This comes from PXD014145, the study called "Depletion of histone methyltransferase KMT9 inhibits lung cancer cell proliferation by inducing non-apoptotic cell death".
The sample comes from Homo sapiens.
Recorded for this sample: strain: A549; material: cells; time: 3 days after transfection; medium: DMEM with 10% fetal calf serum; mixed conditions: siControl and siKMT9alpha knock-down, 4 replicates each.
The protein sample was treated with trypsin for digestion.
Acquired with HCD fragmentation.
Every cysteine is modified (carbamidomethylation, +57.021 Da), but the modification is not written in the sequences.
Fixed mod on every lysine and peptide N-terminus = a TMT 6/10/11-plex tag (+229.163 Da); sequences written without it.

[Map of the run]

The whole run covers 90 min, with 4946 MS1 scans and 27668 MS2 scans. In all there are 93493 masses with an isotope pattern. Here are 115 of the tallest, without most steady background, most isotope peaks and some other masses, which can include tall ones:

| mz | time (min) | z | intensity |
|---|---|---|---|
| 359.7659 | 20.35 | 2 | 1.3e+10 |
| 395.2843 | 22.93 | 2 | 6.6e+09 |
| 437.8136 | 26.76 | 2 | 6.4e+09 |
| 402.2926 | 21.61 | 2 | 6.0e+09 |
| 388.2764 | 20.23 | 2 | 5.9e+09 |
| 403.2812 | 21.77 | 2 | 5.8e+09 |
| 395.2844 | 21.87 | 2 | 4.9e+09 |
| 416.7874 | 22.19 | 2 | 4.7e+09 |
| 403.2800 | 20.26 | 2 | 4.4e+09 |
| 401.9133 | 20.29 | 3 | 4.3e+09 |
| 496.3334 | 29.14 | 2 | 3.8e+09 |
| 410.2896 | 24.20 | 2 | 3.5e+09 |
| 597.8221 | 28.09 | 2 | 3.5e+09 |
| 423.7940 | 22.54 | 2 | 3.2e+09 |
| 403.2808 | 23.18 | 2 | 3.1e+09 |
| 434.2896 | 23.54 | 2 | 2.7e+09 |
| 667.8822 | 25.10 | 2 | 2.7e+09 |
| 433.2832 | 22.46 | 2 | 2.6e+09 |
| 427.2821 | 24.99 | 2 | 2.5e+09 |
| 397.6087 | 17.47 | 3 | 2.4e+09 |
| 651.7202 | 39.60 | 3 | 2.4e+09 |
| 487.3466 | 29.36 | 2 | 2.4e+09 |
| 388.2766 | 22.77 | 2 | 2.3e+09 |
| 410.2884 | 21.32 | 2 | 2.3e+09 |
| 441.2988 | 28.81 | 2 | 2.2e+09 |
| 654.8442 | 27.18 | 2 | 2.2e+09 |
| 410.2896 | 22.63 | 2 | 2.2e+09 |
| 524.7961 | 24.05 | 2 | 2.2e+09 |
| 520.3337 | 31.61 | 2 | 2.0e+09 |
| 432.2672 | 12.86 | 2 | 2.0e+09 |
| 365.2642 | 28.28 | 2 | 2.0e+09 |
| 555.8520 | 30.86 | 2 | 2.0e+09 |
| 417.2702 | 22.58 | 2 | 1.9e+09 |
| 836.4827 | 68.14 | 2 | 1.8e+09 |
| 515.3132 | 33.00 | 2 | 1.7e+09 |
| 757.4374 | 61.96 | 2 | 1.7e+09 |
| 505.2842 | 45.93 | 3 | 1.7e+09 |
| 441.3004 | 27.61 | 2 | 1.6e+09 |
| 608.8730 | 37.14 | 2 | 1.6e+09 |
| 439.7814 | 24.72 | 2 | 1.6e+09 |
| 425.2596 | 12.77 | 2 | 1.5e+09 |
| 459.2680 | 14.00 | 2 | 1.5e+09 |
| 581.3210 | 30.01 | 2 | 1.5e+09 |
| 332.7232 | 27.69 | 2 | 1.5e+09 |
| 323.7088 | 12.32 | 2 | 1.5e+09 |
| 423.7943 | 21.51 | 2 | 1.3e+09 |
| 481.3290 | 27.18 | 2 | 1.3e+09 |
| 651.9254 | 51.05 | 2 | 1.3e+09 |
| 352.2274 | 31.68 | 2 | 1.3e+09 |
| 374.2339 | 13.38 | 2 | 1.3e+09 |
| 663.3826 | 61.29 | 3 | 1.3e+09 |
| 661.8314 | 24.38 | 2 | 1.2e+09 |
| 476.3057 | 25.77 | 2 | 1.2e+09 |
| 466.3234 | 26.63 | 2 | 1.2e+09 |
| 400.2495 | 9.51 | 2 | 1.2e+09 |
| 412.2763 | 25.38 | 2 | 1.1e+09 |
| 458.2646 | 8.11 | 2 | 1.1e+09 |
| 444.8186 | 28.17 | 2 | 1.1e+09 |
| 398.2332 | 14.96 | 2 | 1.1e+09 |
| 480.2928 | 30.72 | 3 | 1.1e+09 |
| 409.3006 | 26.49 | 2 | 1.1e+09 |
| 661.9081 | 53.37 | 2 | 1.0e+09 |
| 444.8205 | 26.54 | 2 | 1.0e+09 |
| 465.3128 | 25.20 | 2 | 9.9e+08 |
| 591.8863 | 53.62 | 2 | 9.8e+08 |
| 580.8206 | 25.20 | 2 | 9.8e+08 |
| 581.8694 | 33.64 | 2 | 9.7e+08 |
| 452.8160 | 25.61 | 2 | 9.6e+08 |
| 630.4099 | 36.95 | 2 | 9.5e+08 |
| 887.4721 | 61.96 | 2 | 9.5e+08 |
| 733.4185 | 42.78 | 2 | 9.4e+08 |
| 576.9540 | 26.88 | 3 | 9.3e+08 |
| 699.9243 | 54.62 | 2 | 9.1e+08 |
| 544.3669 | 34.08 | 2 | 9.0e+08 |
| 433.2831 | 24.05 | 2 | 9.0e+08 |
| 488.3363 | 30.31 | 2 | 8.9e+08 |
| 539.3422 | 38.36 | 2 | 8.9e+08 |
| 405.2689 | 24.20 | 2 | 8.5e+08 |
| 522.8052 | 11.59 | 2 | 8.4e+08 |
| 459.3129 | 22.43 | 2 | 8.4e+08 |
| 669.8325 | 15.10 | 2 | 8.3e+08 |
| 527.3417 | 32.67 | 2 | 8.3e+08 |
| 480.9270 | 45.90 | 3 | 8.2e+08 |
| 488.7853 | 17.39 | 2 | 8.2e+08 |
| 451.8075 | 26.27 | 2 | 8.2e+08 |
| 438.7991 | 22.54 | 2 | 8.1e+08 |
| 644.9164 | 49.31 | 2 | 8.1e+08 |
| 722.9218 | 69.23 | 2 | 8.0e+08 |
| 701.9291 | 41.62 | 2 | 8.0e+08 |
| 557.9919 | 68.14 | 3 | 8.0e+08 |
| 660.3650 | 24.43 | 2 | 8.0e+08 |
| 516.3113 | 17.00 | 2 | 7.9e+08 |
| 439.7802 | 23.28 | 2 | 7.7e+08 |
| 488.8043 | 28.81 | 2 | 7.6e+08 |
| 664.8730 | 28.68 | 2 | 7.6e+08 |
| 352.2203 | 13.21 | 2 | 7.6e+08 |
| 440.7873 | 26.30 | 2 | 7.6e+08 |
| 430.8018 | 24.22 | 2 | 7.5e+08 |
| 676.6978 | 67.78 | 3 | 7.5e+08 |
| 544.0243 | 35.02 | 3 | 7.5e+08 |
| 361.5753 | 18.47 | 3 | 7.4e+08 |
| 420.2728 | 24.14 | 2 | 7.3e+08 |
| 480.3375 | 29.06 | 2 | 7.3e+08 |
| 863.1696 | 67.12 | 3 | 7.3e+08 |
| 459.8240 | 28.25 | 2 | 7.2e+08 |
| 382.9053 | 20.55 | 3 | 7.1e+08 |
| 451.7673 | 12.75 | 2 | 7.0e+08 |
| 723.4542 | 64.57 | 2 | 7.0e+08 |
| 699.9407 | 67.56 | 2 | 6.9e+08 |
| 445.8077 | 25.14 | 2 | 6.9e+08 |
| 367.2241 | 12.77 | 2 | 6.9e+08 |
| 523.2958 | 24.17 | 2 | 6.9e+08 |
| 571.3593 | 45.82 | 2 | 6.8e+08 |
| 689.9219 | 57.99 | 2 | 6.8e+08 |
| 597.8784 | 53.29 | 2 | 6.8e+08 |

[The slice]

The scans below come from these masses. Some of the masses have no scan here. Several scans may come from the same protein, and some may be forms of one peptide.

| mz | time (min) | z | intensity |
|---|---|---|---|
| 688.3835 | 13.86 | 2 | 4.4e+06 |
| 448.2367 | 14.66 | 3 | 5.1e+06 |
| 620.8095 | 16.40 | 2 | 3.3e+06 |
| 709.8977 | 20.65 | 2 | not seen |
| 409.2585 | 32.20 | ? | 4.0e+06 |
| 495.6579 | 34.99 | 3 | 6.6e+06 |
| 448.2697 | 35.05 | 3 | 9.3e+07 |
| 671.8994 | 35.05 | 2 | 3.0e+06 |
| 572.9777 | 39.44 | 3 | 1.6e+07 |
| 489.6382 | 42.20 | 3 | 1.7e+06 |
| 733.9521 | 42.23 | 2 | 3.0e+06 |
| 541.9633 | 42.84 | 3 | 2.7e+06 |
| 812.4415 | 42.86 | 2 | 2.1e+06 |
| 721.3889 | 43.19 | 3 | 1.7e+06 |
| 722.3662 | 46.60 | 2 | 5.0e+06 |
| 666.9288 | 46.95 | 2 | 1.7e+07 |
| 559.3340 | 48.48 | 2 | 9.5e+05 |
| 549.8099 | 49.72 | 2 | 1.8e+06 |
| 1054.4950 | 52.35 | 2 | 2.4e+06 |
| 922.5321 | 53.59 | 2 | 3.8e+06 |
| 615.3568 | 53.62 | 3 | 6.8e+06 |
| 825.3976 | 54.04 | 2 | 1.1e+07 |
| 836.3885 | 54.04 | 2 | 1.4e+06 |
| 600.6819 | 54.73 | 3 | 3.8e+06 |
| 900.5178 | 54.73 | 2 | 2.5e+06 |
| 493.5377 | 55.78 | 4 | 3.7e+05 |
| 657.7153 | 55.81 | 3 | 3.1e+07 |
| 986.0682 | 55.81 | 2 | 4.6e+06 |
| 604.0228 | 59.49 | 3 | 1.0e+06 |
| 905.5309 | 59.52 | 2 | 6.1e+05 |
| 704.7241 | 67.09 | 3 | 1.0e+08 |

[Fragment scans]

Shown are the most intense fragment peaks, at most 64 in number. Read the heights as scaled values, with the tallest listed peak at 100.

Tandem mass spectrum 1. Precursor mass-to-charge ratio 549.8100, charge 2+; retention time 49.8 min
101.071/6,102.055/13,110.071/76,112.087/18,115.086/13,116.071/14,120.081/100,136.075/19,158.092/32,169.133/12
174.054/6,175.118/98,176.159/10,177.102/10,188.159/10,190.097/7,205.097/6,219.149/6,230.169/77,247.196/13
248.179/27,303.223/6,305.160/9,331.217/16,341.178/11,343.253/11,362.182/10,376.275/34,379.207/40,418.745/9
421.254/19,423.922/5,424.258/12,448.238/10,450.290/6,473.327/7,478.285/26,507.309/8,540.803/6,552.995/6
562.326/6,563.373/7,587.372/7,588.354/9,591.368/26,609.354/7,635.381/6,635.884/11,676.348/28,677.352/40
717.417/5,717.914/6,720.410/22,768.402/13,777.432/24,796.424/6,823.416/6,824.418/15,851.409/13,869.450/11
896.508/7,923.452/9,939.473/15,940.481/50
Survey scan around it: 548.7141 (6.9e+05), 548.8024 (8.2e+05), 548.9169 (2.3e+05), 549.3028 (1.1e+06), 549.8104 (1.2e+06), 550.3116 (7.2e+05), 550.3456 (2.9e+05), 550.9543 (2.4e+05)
Fragment annotation:
175.118,y1
379.207,y3
768.402,y6
331.217,b1
478.285,b2
591.368,b3
720.410,b4
777.432,b5
158.092,y1-NH3
305.160,y2-NH3
362.182,y3-NH3
303.223,a1
450.290,a2
563.373,a3
540.803,parent-H2O²⁺
102.055,E immonium
112.087,R-NH3 immonium
120.081,F immonium
230.169,whole tag
Possible peptides:
1) TFLEGFR 99%

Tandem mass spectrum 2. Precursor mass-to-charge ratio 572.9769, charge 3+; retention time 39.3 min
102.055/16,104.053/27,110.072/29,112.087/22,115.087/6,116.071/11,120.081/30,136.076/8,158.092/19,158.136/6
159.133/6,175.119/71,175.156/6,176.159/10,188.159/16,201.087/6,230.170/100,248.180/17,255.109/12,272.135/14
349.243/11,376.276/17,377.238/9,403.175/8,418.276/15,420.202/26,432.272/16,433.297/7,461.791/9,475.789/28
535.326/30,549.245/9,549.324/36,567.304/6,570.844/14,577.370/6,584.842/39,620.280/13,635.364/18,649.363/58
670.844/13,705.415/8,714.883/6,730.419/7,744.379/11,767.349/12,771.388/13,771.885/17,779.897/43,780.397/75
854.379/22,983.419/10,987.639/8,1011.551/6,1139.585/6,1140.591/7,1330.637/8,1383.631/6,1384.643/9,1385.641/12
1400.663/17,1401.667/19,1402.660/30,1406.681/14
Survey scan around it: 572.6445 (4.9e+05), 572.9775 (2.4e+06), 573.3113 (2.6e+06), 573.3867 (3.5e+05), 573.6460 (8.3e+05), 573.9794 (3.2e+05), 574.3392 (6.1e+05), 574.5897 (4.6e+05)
Fragment annotation:
175.119,y1
420.202,y3
549.245,y4
620.280,y5
767.349,y6
854.379,y7
983.419,y8
670.844,y9²⁺
377.238,b1
432.272,b3²⁺
475.789,b4²⁺
549.324,b5²⁺
584.842,b6²⁺
649.363,b7²⁺
714.883,b8²⁺
158.092,y1-NH3
272.135,y2-NH3
403.175,y3-NH3
349.243,a1
567.304,parent-NH3³⁺
201.087,internal AE
102.055,E immonium
104.053,M immonium
112.087,R-NH3 immonium
120.081,F immonium
230.170,whole tag
Possible peptides:
1) FKESFAEMNR 99%

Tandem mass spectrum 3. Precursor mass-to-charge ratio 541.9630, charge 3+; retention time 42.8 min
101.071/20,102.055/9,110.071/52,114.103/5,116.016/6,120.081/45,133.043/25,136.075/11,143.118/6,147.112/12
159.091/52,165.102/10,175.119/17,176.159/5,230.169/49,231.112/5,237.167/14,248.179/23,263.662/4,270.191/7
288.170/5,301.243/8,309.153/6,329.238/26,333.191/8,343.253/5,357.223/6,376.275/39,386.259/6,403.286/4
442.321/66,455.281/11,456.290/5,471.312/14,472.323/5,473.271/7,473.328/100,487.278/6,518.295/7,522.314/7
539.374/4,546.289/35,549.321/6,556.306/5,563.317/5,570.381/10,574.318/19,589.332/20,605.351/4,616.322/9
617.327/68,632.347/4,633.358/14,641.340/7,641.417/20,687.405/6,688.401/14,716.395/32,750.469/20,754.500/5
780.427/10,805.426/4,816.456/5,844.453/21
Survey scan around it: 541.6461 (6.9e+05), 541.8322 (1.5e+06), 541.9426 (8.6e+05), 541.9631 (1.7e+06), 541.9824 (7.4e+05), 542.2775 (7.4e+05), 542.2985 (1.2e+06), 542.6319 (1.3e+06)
Fragment annotation:
376.275,y1
473.328,y2
237.167,y2²⁺
633.358,y3
780.427,y4
329.238,b1
386.259,b2
546.289,b3
617.327,b4
716.395,b5
844.453,b6
301.243,a1
518.295,a3
589.332,a4
688.401,a5
816.456,a6
101.071,Q immonium
120.081,F immonium
133.043,C(cam) immonium
230.169,whole tag
Possible peptides:
1) VGCAVQFCPK 99%

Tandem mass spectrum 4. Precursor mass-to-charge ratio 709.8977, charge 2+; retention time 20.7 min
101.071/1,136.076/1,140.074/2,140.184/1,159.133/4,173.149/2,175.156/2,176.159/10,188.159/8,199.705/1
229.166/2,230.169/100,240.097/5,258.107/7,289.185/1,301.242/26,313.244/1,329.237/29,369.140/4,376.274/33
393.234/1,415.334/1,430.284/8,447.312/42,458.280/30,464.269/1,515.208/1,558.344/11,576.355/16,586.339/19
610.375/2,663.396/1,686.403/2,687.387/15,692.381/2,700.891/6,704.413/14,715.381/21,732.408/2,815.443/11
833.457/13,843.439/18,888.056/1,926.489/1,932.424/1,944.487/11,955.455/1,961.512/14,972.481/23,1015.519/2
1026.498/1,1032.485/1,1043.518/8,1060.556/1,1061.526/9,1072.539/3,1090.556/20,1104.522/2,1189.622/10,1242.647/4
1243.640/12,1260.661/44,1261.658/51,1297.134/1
Fragment annotation:
376.274,y1
447.312,y2
576.355,y3
704.413,y4
833.457,y5
961.512,y6
1090.556,y7
329.237,b1
458.280,b2
586.339,b3
715.381,b4
843.439,b5
972.481,b6
1043.518,b7
686.403,y4-H2O
687.387,y4-NH3
815.443,y5-H2O
944.487,y6-NH3
1072.539,y7-H2O
955.455,b6-NH3
1026.498,b7-NH3
301.242,a1
430.284,a2
558.344,a3
1015.519,a7
700.891,parent-H2O²⁺
240.097,internal EQ-H2O
258.107,internal EQ
515.208,internal EQEQ
101.071,Q immonium
230.169,whole tag
Possible peptides:
1) VEQEQEAK 99%

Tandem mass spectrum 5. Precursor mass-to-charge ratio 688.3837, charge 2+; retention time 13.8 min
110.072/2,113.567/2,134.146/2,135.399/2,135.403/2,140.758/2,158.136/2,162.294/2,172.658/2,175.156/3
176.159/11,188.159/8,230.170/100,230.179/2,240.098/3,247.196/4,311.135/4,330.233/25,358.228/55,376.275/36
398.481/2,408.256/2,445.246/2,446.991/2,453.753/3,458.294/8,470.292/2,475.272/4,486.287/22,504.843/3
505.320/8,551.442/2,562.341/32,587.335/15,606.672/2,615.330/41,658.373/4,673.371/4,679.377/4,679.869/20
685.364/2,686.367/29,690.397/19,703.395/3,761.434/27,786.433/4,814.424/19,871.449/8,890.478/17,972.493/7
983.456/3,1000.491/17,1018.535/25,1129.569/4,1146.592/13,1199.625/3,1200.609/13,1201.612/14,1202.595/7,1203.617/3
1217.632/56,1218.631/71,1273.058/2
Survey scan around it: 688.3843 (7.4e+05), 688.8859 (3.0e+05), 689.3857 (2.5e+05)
Fragment annotation:
376.275,y1
505.320,y2
562.341,y3
690.397,y4
761.434,y5
890.478,y6
1018.535,y7
358.228,b1
486.287,b2
615.330,b3
686.367,b4
814.424,b5
871.449,b6
1000.491,b7
673.371,y4-NH3
983.456,b7-NH3
330.233,a1
458.294,a2
587.335,a3
658.373,a4
786.433,a5
972.493,a7
679.377,parent-H2O²⁺
679.869,parent-NH3²⁺
230.170,whole tag
Possible peptides:
1) QQEAQGEK 99%

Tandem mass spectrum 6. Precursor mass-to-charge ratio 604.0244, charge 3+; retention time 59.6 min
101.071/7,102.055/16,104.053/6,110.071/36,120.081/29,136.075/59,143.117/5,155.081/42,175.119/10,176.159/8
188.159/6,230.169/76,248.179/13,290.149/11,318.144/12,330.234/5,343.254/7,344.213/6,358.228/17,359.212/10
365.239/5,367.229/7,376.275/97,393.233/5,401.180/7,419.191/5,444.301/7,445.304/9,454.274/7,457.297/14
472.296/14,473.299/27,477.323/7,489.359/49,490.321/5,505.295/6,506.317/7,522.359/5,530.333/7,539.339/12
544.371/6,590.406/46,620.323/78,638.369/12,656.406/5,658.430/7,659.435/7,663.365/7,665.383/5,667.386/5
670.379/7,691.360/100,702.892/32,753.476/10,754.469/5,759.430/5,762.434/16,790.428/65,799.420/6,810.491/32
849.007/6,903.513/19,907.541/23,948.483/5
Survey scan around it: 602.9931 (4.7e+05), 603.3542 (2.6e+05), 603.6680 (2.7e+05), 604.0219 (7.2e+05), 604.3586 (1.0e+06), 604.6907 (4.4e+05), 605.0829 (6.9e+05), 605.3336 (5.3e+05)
Fragment annotation:
376.275,y1
489.359,y2
590.406,y3
753.476,y4
810.491,y5
907.541,y6
454.274,y6²⁺
358.228,b1
505.295,b2
620.323,b3
691.360,b4
790.428,b5
903.513,b6
330.234,a1
663.365,a4
762.434,a5
155.081,internal PG
318.144,internal PGY
419.191,internal PGYT
101.071,Q immonium
120.081,F immonium
136.075,Y immonium
230.169,whole tag
Possible peptides:
1) QFDAVLPGYTLK 99%

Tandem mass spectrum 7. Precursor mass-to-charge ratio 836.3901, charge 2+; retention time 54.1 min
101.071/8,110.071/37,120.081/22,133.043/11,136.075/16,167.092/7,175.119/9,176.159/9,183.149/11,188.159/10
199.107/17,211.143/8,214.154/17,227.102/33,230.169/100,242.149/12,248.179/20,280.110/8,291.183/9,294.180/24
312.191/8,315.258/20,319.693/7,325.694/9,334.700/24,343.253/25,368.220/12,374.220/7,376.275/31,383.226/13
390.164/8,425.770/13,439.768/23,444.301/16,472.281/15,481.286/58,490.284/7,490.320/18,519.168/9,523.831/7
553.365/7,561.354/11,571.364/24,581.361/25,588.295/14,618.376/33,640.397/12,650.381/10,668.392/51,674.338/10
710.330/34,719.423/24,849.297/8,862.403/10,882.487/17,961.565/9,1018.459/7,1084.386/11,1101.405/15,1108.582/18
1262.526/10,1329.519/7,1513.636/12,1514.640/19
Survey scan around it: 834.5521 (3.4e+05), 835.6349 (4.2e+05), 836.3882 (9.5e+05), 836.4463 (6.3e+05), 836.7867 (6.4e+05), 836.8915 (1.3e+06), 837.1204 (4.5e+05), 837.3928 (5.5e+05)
Fragment annotation: none
Possible peptides: unidentified

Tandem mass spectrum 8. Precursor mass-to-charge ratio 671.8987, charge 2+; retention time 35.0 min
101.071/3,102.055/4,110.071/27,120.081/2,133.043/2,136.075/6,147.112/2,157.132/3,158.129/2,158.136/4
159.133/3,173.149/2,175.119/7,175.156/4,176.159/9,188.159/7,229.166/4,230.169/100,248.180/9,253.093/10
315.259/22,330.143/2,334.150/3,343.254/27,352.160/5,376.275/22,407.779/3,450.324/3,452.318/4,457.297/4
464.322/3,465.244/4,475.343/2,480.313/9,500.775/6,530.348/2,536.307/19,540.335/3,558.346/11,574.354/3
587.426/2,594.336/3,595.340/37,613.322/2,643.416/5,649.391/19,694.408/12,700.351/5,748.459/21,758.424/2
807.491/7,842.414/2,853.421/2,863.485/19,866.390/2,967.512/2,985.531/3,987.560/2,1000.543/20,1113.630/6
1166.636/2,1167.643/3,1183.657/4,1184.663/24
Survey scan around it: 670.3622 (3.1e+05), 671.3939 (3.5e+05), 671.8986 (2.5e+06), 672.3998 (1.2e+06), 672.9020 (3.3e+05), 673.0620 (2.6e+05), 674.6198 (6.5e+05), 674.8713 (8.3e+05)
Fragment annotation:
376.275,y1
536.307,y2
649.391,y3
748.459,y4
863.485,y5
1000.543,y6
500.775,y6²⁺
343.254,b1
480.313,b2
595.340,b3
694.408,b4
807.491,b5
315.259,a1
452.318,a2
253.093,internal HD
352.160,internal HDV
465.244,internal HDVL
110.071,H immonium
133.043,C(cam) immonium
230.169,whole tag
Possible peptides:
1) IHDVLCK 99%

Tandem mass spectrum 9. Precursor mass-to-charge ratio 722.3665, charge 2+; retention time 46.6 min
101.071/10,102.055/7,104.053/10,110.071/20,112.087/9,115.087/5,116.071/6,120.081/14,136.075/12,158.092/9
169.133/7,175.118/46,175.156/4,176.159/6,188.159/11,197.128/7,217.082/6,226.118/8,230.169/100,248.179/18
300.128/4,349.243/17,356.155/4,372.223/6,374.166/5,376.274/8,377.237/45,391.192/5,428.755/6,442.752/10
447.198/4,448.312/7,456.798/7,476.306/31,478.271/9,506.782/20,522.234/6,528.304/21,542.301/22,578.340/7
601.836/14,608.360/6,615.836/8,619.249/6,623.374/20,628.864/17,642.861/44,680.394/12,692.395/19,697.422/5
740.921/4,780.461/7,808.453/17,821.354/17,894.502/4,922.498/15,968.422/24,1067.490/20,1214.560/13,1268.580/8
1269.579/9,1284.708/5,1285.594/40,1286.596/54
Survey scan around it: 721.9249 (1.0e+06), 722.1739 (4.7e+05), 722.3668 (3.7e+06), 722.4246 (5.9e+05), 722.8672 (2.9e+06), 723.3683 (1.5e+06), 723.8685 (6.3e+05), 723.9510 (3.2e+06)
Fragment annotation:
175.118,y1
391.192,y3
522.234,y4
821.354,y7
968.422,y8
1067.490,y9
377.237,b1
476.306,b2
623.374,b3
680.394,b4
808.453,b5
922.498,b6
158.092,y1-NH3
374.166,y3-NH3
619.249,y5-NH3
349.243,a1
448.312,a2
780.461,a5
894.502,a6
300.128,internal GQN
447.198,internal FGQN
101.071,Q immonium
102.055,E immonium
104.053,M immonium
112.087,R-NH3 immonium
120.081,F immonium
230.169,whole tag
Possible peptides:
1) FVFGQNMSER 99%

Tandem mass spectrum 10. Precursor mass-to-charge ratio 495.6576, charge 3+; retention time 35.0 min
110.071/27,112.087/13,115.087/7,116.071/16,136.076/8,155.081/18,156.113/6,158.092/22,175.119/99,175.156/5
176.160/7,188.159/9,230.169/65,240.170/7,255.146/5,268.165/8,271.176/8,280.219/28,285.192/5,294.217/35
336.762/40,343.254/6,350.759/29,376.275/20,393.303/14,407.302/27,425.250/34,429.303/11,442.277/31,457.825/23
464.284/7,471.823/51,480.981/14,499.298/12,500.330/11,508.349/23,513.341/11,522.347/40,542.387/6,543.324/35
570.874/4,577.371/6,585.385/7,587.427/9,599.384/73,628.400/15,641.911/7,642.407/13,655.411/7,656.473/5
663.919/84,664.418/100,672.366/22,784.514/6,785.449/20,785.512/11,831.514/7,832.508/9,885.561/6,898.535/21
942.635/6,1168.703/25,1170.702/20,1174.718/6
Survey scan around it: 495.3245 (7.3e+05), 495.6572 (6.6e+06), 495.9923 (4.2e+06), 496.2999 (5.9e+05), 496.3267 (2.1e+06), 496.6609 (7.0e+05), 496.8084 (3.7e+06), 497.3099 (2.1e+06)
Fragment annotation:
175.119,y1
442.277,y4
543.324,y5
672.366,y6
785.449,y7
898.535,y8
587.427,b1
294.217,b1²⁺
350.759,b2²⁺
407.302,b3²⁺
942.635,b4
471.823,b4²⁺
522.347,b5²⁺
570.874,b6²⁺
599.384,b7²⁺
158.092,y1-NH3
271.176,y2-NH3
425.250,y4-NH3
513.341,b5-H2O²⁺
155.081,internal PG
268.165,internal PGI
112.087,R-NH3 immonium
230.169,whole tag
Possible peptides:
1) KIIETPGIR 99%

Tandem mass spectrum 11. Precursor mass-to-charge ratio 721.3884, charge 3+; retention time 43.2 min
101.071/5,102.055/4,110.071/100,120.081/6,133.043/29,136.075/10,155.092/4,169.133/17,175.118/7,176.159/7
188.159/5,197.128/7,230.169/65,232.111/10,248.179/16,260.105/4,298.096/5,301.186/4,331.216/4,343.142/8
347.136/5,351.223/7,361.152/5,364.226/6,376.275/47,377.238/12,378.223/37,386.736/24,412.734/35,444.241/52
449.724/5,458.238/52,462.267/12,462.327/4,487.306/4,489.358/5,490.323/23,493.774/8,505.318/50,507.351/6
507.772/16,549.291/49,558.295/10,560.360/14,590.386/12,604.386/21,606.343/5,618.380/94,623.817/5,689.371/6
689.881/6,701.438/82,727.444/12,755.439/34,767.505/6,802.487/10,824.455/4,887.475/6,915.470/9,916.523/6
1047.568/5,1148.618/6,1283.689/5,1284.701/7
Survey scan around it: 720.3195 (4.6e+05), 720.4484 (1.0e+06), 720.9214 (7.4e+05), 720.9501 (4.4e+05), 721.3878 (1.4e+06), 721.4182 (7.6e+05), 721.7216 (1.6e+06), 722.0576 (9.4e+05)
Fragment annotation:
376.275,y1
505.318,y2
604.386,y3
701.438,y4
351.223,y4²⁺
802.487,y5
916.523,y6
1047.568,y7
1148.618,y8
377.238,b1
490.323,b2
618.380,b3
755.439,b4
378.223,b4²⁺
915.470,b5
458.238,b5²⁺
507.772,b6²⁺
558.295,b7²⁺
623.817,b8²⁺
487.306,y2-H2O
449.724,b5-NH3²⁺
549.291,b7-H2O²⁺
462.327,a2
590.386,a3
727.444,a4
887.475,a5
169.133,internal PV-CO
197.128,internal PV
232.111,internal CV-CO
260.105,internal CV
298.096,internal HC
343.142,internal CVT-H2O
347.136,internal TMN
361.152,internal CVT
101.071,Q immonium
102.055,E immonium
110.071,H immonium
120.081,F immonium
133.043,C(cam) immonium
230.169,whole tag
Possible peptides:
1) FLQHCVTMNTPVEK 99%

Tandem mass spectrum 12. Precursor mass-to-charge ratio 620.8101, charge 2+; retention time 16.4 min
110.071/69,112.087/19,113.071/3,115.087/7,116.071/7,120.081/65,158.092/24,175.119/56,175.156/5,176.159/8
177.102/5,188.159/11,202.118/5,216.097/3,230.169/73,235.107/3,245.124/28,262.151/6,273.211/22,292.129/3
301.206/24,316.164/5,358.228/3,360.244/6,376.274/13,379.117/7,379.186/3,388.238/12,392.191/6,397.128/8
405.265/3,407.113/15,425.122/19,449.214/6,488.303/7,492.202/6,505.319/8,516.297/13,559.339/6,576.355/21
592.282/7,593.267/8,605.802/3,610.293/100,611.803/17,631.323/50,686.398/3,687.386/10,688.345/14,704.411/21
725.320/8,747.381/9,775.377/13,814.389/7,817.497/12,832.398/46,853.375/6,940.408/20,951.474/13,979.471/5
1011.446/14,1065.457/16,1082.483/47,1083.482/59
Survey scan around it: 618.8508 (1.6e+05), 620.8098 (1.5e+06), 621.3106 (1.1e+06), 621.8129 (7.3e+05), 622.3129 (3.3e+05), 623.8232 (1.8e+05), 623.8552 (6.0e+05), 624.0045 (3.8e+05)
Fragment annotation:
175.119,y1
262.151,y2
610.293,y6
725.320,y7
853.375,y8
940.408,y9
301.206,b1
388.238,b2
516.297,b3
631.323,b4
688.345,b5
775.377,b6
832.398,b7
979.471,b8
158.092,y1-NH3
245.124,y2-NH3
392.191,y3-NH3
449.214,y4-NH3
592.282,y6-H2O
593.267,y6-NH3
814.389,b7-H2O
273.211,a1
360.244,a2
488.303,a3
747.381,a6
951.474,a8
611.803,parent-H2O²⁺
216.097,internal SQ
235.107,internal FS
292.129,internal SGF
112.087,R-NH3 immonium
120.081,F immonium
230.169,whole tag
Possible peptides:
1) ASQDGSGFSR 99%

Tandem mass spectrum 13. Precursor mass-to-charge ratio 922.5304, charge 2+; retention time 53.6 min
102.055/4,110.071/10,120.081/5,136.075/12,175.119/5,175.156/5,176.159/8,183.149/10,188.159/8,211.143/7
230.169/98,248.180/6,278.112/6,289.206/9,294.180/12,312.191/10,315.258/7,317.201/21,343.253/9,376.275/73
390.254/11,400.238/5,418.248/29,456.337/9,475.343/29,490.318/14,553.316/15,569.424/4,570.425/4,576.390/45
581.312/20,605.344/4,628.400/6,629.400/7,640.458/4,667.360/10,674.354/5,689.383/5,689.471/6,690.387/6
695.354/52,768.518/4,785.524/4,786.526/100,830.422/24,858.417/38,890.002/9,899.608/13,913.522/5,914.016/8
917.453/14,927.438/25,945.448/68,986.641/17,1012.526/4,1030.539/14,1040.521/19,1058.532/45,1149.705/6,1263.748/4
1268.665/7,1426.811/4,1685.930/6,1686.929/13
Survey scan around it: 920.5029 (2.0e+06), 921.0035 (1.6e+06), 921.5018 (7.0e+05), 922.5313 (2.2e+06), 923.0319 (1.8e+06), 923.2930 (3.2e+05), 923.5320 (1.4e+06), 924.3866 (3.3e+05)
Fragment annotation:
376.275,y1
475.343,y2
576.390,y3
689.471,y4
786.526,y5
899.608,y6
986.641,y7
1149.705,y8
1263.748,y9
1426.811,y10
317.201,b1
418.248,b2
581.312,b3
695.354,b4
858.417,b5
945.448,b6
1058.532,b7
1268.665,b9
768.518,y5-H2O
400.238,b2-H2O
927.438,b6-H2O
1040.521,b7-H2O
289.206,a1
390.254,a2
553.316,a3
667.360,a4
830.422,a5
917.453,a6
1030.539,a7
913.522,parent-H2O²⁺
914.016,parent-NH3²⁺
183.149,internal LP-CO
211.143,internal LP
278.112,internal YN
294.180,internal PIT-H2O
312.191,internal PIT
136.075,Y immonium
230.169,whole tag
Possible peptides:
1) STYNYSLPITVK 99%

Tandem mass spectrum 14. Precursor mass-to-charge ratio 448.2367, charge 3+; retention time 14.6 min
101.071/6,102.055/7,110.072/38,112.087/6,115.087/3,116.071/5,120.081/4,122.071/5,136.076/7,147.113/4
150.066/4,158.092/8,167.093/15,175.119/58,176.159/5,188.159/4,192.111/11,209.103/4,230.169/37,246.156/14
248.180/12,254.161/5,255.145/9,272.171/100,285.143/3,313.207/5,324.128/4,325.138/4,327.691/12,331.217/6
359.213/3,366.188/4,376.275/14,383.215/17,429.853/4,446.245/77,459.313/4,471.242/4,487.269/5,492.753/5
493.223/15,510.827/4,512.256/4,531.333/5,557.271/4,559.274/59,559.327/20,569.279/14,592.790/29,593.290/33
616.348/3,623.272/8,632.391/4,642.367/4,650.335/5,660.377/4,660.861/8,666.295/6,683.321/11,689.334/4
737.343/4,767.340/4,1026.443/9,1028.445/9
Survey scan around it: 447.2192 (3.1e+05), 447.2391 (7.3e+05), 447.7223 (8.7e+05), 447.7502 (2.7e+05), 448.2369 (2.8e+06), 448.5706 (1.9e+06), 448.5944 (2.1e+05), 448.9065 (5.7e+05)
Fragment annotation:
175.119,y1
246.156,y2
383.215,y3
192.111,y3²⁺
512.256,y4
569.279,y5
285.143,y5²⁺
683.321,y6
331.217,b1
446.245,b2
559.327,b3
660.377,b4
158.092,y1-NH3
366.188,y3-NH3
666.295,y6-NH3
767.340,y7-NH3
642.367,b4-H2O
531.333,a3
324.128,internal GEH
102.055,E immonium
110.072,H immonium
112.087,R-NH3 immonium
230.169,whole tag
Possible peptides:
1) TDLTNGEHAR 99%

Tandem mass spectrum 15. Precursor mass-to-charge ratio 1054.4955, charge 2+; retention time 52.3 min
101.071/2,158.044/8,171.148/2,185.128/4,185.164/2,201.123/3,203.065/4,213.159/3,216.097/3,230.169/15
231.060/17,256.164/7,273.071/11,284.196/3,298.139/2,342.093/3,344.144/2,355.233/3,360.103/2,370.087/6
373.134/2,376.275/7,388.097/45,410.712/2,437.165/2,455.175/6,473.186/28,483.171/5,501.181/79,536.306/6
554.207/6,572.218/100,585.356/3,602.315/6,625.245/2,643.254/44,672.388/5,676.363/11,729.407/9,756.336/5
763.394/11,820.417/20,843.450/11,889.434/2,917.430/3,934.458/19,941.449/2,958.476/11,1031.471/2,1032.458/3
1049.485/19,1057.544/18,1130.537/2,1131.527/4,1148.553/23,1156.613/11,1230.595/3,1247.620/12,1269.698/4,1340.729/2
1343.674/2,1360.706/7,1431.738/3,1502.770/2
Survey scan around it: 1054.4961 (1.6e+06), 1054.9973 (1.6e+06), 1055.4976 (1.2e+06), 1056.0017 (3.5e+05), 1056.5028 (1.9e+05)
Fragment annotation: none
Possible peptides: no peptide assigned

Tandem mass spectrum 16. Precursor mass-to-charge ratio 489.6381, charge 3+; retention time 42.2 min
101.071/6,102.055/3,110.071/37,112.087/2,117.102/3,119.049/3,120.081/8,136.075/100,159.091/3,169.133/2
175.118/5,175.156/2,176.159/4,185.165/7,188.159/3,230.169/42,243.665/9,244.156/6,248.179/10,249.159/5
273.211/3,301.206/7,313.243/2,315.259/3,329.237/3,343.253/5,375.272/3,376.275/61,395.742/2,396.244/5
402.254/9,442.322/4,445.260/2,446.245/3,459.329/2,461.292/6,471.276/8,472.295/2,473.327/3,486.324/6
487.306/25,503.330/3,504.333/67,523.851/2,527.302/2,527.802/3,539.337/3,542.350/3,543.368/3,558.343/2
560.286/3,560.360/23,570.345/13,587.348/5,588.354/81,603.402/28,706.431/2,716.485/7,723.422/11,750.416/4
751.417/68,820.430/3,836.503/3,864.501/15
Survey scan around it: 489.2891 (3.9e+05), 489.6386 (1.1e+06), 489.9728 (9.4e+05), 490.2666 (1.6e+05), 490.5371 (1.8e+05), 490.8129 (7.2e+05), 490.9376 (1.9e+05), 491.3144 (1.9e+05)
Fragment annotation:
376.275,y1
504.333,y2
603.402,y3
716.485,y4
301.206,b1
402.254,b2
588.354,b4
751.417,b5
864.501,b6
486.324,y2-H2O
487.306,y2-NH3
244.156,y2-NH3²⁺
471.276,b3-H2O
570.345,b4-H2O
273.211,a1
461.292,a3
560.360,a4
723.422,a5
836.503,a6
101.071,Q immonium
136.075,Y immonium
230.169,whole tag
Possible peptides:
1) ATSVYLVQK 99%

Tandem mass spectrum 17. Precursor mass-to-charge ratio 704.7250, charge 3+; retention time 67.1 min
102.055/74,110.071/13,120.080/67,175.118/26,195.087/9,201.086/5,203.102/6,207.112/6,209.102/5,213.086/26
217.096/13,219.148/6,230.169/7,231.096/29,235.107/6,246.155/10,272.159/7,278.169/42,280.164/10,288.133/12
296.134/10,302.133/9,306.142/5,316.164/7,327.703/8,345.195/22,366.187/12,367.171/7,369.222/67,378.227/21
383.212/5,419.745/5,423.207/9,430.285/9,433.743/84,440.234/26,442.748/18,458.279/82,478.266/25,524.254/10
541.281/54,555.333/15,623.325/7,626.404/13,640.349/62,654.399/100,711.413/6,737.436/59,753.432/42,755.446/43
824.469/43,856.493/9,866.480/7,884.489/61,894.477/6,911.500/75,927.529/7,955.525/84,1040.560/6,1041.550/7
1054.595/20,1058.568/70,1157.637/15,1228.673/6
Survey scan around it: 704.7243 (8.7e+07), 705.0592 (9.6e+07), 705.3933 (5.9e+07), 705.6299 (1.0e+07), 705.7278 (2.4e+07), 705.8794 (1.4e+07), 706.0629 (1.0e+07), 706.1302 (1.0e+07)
Fragment annotation:
175.118,y1
246.155,y2
383.212,y3
440.234,y4
541.281,y5
640.349,y6
753.432,y7
824.469,y8
911.500,y9
1058.568,y10
1157.637,y11
1228.673,y12
345.195,b1
458.279,b2
555.333,b3
654.399,b4
755.446,b5
884.489,b6
955.525,b7
1054.595,b8
366.187,y3-NH3
423.207,y4-NH3
524.254,y5-NH3
623.325,y6-NH3
894.477,y9-NH3
1040.560,y10-H2O
1041.550,y10-NH3
737.436,b5-H2O
866.480,b6-H2O
430.285,a2
626.404,a4
856.493,a6
927.529,a7
195.087,internal GH
201.086,internal EA
203.102,internal TE-CO
207.112,internal FS-CO
209.102,internal HA
213.086,internal TE-H2O
217.096,internal FS-H2O
231.096,internal TE
235.107,internal FS
272.159,internal SAL
288.133,internal FSA-H2O
296.134,internal TGH
302.133,internal TEA
306.142,internal FSA
367.171,internal TGHA
102.055,E immonium
110.071,H immonium
120.080,F immonium
230.169,whole tag
Possible peptides:
1) DLPVTEAVFSALVTGHAR 99%

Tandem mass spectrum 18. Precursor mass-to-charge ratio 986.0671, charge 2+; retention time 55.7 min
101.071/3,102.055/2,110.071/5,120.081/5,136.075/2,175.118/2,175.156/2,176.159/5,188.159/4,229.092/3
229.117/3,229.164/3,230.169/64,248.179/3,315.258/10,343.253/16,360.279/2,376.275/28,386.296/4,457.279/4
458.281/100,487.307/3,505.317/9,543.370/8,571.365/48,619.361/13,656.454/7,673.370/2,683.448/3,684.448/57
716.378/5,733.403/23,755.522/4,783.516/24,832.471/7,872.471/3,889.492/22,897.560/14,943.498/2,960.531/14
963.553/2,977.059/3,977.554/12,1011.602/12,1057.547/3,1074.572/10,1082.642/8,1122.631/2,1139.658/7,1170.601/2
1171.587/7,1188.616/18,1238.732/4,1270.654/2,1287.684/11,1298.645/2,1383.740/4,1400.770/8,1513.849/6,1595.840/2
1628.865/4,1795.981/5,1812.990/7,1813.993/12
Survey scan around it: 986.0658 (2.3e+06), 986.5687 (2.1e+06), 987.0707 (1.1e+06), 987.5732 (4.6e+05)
Fragment annotation:
376.275,y1
505.317,y2
619.361,y3
733.403,y4
832.471,y5
889.492,y6
960.531,y7
1074.572,y8
1188.616,y9
1287.684,y10
1400.770,y11
1513.849,y12
1628.865,y13
343.253,b1
458.281,b2
571.365,b3
684.448,b4
783.516,b5
897.560,b6
1011.602,b7
1082.642,b8
1139.658,b9
1238.732,b10
487.307,y2-H2O
716.378,y4-NH3
872.471,y6-NH3
943.498,y7-NH3
1057.547,y8-NH3
1170.601,y9-H2O
1171.587,y9-NH3
1270.654,y10-NH3
1383.740,y11-NH3
1122.631,b9-NH3
315.258,a1
543.370,a3
656.454,a4
755.522,a5
977.059,parent-H2O²⁺
977.554,parent-NH3²⁺
229.092,internal NN
229.117,internal DI
102.055,E immonium
230.169,whole tag
Possible peptides:
1) LDILVNNAGVNNEK 99%

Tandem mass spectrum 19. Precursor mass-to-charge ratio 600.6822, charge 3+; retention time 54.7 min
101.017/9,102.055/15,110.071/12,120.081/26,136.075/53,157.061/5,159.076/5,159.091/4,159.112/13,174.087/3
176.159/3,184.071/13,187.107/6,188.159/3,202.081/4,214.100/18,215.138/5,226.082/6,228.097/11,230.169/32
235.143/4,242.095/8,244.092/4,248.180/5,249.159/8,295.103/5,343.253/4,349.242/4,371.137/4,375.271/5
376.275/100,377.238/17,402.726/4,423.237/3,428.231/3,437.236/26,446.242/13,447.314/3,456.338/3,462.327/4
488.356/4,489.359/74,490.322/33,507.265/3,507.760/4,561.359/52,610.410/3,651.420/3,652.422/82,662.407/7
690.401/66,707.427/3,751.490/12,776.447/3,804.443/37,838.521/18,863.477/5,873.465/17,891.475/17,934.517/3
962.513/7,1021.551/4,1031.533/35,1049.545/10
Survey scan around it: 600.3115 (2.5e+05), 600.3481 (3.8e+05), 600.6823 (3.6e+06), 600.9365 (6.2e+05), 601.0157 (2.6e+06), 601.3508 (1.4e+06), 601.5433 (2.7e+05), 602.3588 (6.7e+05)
Fragment annotation:
376.275,y1
489.359,y2
652.422,y3
751.490,y4
838.521,y5
377.238,b1
490.322,b2
561.359,b3
690.401,b4
804.443,b5
891.475,b6
962.513,b7
1049.545,b8
873.465,b6-H2O
1031.533,b8-H2O
349.242,a1
462.327,a2
662.407,a4
776.447,a5
863.477,a6
934.517,a7
1021.551,a8
159.076,internal SA
159.112,internal SV-CO
174.087,internal NS-CO
184.071,internal NS-H2O
187.107,internal SV
202.081,internal NS
226.082,internal EN-H2O
244.092,internal EN
102.055,E immonium
120.081,F immonium
136.075,Y immonium
230.169,whole tag
Possible peptides:
1) FLAENSASVYIK 99%

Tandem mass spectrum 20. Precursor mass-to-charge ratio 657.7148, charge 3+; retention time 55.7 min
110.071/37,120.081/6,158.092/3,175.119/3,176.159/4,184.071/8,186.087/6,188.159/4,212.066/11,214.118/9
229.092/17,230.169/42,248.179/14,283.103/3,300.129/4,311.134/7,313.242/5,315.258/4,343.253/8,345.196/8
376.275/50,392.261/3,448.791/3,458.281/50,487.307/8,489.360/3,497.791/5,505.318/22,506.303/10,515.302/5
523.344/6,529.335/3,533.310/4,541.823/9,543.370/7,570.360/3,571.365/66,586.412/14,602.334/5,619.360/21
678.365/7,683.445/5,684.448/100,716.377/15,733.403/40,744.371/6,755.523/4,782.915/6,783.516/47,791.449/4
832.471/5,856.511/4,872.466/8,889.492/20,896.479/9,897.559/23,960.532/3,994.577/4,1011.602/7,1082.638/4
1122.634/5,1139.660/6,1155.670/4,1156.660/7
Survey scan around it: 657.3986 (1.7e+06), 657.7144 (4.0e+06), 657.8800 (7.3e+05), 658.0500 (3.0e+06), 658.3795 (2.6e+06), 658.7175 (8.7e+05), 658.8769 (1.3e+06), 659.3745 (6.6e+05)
The same neutral mass as scan 18, at another charge and at about the same time. Shared peaks include that scan's b9, y1, y2, y3, y4, y5, y6 and y7.
Fragment annotation:
376.275,y1
505.318,y2
619.360,y3
733.403,y4
832.471,y5
889.492,y6
960.532,y7
343.253,b1
458.281,b2
571.365,b3
684.448,b4
783.516,b5
897.559,b6
1011.602,b7
1082.638,b8
1139.660,b9
487.307,y2-H2O
602.334,y3-NH3
716.377,y4-NH3
872.466,y6-NH3
994.577,b7-NH3
1122.634,b9-NH3
315.258,a1
543.370,a3
755.523,a5
158.092,internal NA-CO
186.087,internal NA
214.118,internal VN
229.092,internal NN
300.129,internal NNA
230.169,whole tag
Possible peptides:
1) LDILVNNAGVNNEK 99%
Looks chimeric with: DIGYIFK, charge 2, m/z 657.40; its peaks: b3 515.302, y2 523.344, b4 678.365, b5 791.449, y5 856.511

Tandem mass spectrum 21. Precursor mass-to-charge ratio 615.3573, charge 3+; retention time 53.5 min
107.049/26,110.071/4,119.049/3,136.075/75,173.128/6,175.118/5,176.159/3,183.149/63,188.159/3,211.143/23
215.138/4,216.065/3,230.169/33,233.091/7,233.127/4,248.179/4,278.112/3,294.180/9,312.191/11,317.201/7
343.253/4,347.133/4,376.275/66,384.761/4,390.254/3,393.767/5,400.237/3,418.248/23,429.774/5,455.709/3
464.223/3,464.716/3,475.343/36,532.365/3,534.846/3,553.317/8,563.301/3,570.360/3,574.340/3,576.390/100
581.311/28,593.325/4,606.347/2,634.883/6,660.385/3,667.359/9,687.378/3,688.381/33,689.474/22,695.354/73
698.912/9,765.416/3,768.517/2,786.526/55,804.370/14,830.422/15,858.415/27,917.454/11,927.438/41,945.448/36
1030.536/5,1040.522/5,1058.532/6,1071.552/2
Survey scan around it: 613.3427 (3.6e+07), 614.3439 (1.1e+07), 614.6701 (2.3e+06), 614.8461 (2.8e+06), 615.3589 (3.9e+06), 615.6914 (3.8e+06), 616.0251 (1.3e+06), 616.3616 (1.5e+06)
Same neutral mass as scan 13, in a different charge state and at about the same time. Shared peaks include that scan's b5, b6, b7, y1, y2, y3, y4 and y5.
Fragment annotation:
376.275,y1
475.343,y2
576.390,y3
689.474,y4
786.526,y5
393.767,y5²⁺
317.201,b1
418.248,b2
581.311,b3
695.354,b4
858.415,b5
945.448,b6
1058.532,b7
768.517,y5-H2O
384.761,y5-H2O²⁺
400.237,b2-H2O
563.301,b3-H2O
927.438,b6-H2O
1040.522,b7-H2O
390.254,a2
553.317,a3
667.359,a4
830.422,a5
917.454,a6
1030.536,a7
183.149,internal LP-CO
211.143,internal LP
215.138,internal IT
278.112,internal YN
294.180,internal PIT-H2O
312.191,internal PIT
136.075,Y immonium
230.169,whole tag
Possible peptides:
1) STYNYSLPITVK 99%

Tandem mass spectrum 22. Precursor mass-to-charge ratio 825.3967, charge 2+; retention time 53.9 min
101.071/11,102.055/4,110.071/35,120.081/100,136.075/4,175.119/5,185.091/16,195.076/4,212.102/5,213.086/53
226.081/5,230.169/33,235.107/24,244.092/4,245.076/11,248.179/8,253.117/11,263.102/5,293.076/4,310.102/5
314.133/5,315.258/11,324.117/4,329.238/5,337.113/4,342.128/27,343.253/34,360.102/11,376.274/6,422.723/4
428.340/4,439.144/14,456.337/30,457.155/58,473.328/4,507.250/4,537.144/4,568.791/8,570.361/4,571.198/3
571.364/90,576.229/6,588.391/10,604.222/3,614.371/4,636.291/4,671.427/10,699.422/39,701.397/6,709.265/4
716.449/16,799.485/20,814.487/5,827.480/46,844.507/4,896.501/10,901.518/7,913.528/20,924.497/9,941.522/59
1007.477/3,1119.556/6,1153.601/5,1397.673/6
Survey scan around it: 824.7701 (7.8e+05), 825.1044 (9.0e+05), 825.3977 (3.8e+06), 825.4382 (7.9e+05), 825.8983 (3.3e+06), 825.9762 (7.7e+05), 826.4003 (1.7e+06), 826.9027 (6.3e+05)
Fragment annotation:
253.117,y2
709.265,y6
343.253,b1
456.337,b2
571.364,b3
699.422,b4
827.480,b5
941.522,b6
1153.601,b8
1397.673,b10
235.107,y2-H2O
924.497,b6-NH3
315.258,a1
428.340,a2
671.427,a4
799.485,a5
913.528,a6
185.091,internal PD-CO
212.102,internal NP
213.086,internal PD
244.092,internal DQ
245.076,internal DE
263.102,internal DF
324.117,internal PDE-H2O
342.128,internal PDE
360.102,internal DED
457.155,internal PDED
604.222,internal PDEDF
101.071,Q immonium
102.055,E immonium
120.081,F immonium
230.169,whole tag
Possible peptides:
1) LLDQQNPDEDFS 99%

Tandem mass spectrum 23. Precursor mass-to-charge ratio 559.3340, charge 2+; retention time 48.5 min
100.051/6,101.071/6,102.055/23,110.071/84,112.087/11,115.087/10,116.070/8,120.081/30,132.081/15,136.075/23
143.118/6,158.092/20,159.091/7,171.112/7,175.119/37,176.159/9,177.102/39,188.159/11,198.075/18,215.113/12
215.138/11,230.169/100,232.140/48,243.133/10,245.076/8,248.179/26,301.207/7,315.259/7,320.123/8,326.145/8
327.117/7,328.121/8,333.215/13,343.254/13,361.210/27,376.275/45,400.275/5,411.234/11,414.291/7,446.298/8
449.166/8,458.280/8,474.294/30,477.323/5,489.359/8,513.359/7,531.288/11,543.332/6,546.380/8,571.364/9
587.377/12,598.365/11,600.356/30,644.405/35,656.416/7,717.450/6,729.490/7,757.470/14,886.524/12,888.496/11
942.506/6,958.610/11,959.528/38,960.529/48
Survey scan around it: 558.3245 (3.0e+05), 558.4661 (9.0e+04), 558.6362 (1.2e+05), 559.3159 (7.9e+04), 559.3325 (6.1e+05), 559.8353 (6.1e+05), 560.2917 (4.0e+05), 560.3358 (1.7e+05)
Fragment annotation:
175.119,y1
232.140,y2
531.288,y5
361.210,b1
474.294,b2
587.377,b3
886.524,b6
158.092,y1-NH3
215.113,y2-NH3
333.215,a1
446.298,a2
102.055,E immonium
112.087,R-NH3 immonium
230.169,whole tag
Possible peptides:
1) MILGLEGR 99%

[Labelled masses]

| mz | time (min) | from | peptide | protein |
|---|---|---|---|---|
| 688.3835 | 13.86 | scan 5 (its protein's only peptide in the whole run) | QQEAQGEK | UBXN8 (rests on one peptide) |
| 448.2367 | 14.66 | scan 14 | TDLTNGEHAR | ARFGEF2 |
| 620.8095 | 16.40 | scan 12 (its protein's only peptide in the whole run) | ASQDGSGFSR | ZNF318 (rests on one peptide) |
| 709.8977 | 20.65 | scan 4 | VEQEQEAK | RANBP3 |
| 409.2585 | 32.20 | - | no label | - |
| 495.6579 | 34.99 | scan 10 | KIIETPGIR | LRPPRC |
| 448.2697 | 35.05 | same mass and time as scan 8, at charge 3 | IHDVLCK | LRPPRC |
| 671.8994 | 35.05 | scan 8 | IHDVLCK | LRPPRC |
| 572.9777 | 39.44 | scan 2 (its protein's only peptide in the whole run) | FKESFAEMNR | COX4I1 (rests on one peptide) |
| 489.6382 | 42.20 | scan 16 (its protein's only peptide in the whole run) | ATSVYLVQK | DIS3L2 (rests on one peptide) |
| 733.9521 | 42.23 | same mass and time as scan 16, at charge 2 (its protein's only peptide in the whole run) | ATSVYLVQK | DIS3L2 (rests on one peptide) |
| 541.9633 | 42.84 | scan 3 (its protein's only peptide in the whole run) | VGCAVQFCPK | GLIPR1 (rests on one peptide) |
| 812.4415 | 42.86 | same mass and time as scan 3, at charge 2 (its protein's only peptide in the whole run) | VGCAVQFCPK | GLIPR1 (rests on one peptide) |
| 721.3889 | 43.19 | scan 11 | FLQHCVTMNTPVEK | LRPPRC |
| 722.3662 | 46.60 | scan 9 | FVFGQNMSER | RANBP3 |
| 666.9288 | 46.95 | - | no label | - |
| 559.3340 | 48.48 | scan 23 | MILGLEGR | CUL3 |
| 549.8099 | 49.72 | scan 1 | TFLEGFR | ARFGEF2 |
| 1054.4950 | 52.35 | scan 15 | no label | - |
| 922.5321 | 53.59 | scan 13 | STYNYSLPITVK | GTF3C5 |
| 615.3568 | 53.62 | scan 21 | STYNYSLPITVK | GTF3C5 |
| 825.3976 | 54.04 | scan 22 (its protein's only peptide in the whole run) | LLDQQNPDEDFS | CRK (rests on one peptide) |
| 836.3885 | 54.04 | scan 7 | no label | - |
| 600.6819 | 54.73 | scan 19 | FLAENSASVYIK | CUL3 |
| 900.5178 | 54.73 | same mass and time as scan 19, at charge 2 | FLAENSASVYIK | CUL3 |
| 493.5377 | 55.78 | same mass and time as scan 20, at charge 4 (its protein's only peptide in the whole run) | LDILVNNAGVNNEK | HPGD (rests on one peptide) |
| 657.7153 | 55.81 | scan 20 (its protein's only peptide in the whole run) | LDILVNNAGVNNEK | HPGD (rests on one peptide) |
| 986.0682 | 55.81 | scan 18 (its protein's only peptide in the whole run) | LDILVNNAGVNNEK | HPGD (rests on one peptide) |
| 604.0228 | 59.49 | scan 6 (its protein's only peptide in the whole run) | QFDAVLPGYTLK | KMT2D (rests on one peptide) |
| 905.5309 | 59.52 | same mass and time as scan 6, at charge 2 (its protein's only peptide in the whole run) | QFDAVLPGYTLK | KMT2D (rests on one peptide) |
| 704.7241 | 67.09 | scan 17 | DLPVTEAVFSALVTGHAR | LRPPRC |

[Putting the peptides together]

- Scans 1 and 14: 2 peptides of Brefeldin A-inhibited guanine nucleotide-exchange protein 2 (ARFGEF2, Q9Y6D5). These scans cover residues 248-257 and 728-734 of its 1785 residues.
- Scans 4 and 9: 2 peptides of Ran-binding protein 3 (RANBP3, Q9H6Z4). These scans cover residues 321-330 and 515-522 of its 567 residues.
- Scans 8, 10, 11 and 17: 4 peptides of Leucine-rich PPR motif-containing protein, mitochondrial (LRPPRC, P42704). These scans cover residues 227-244, 376-389, 858-864 and 909-917 of its 1394 residues.
- Scans 19 and 23: 2 peptides of Cullin-3 (CUL3, Q13618). These scans cover residues 191-198 and 224-235 of its 768 residues.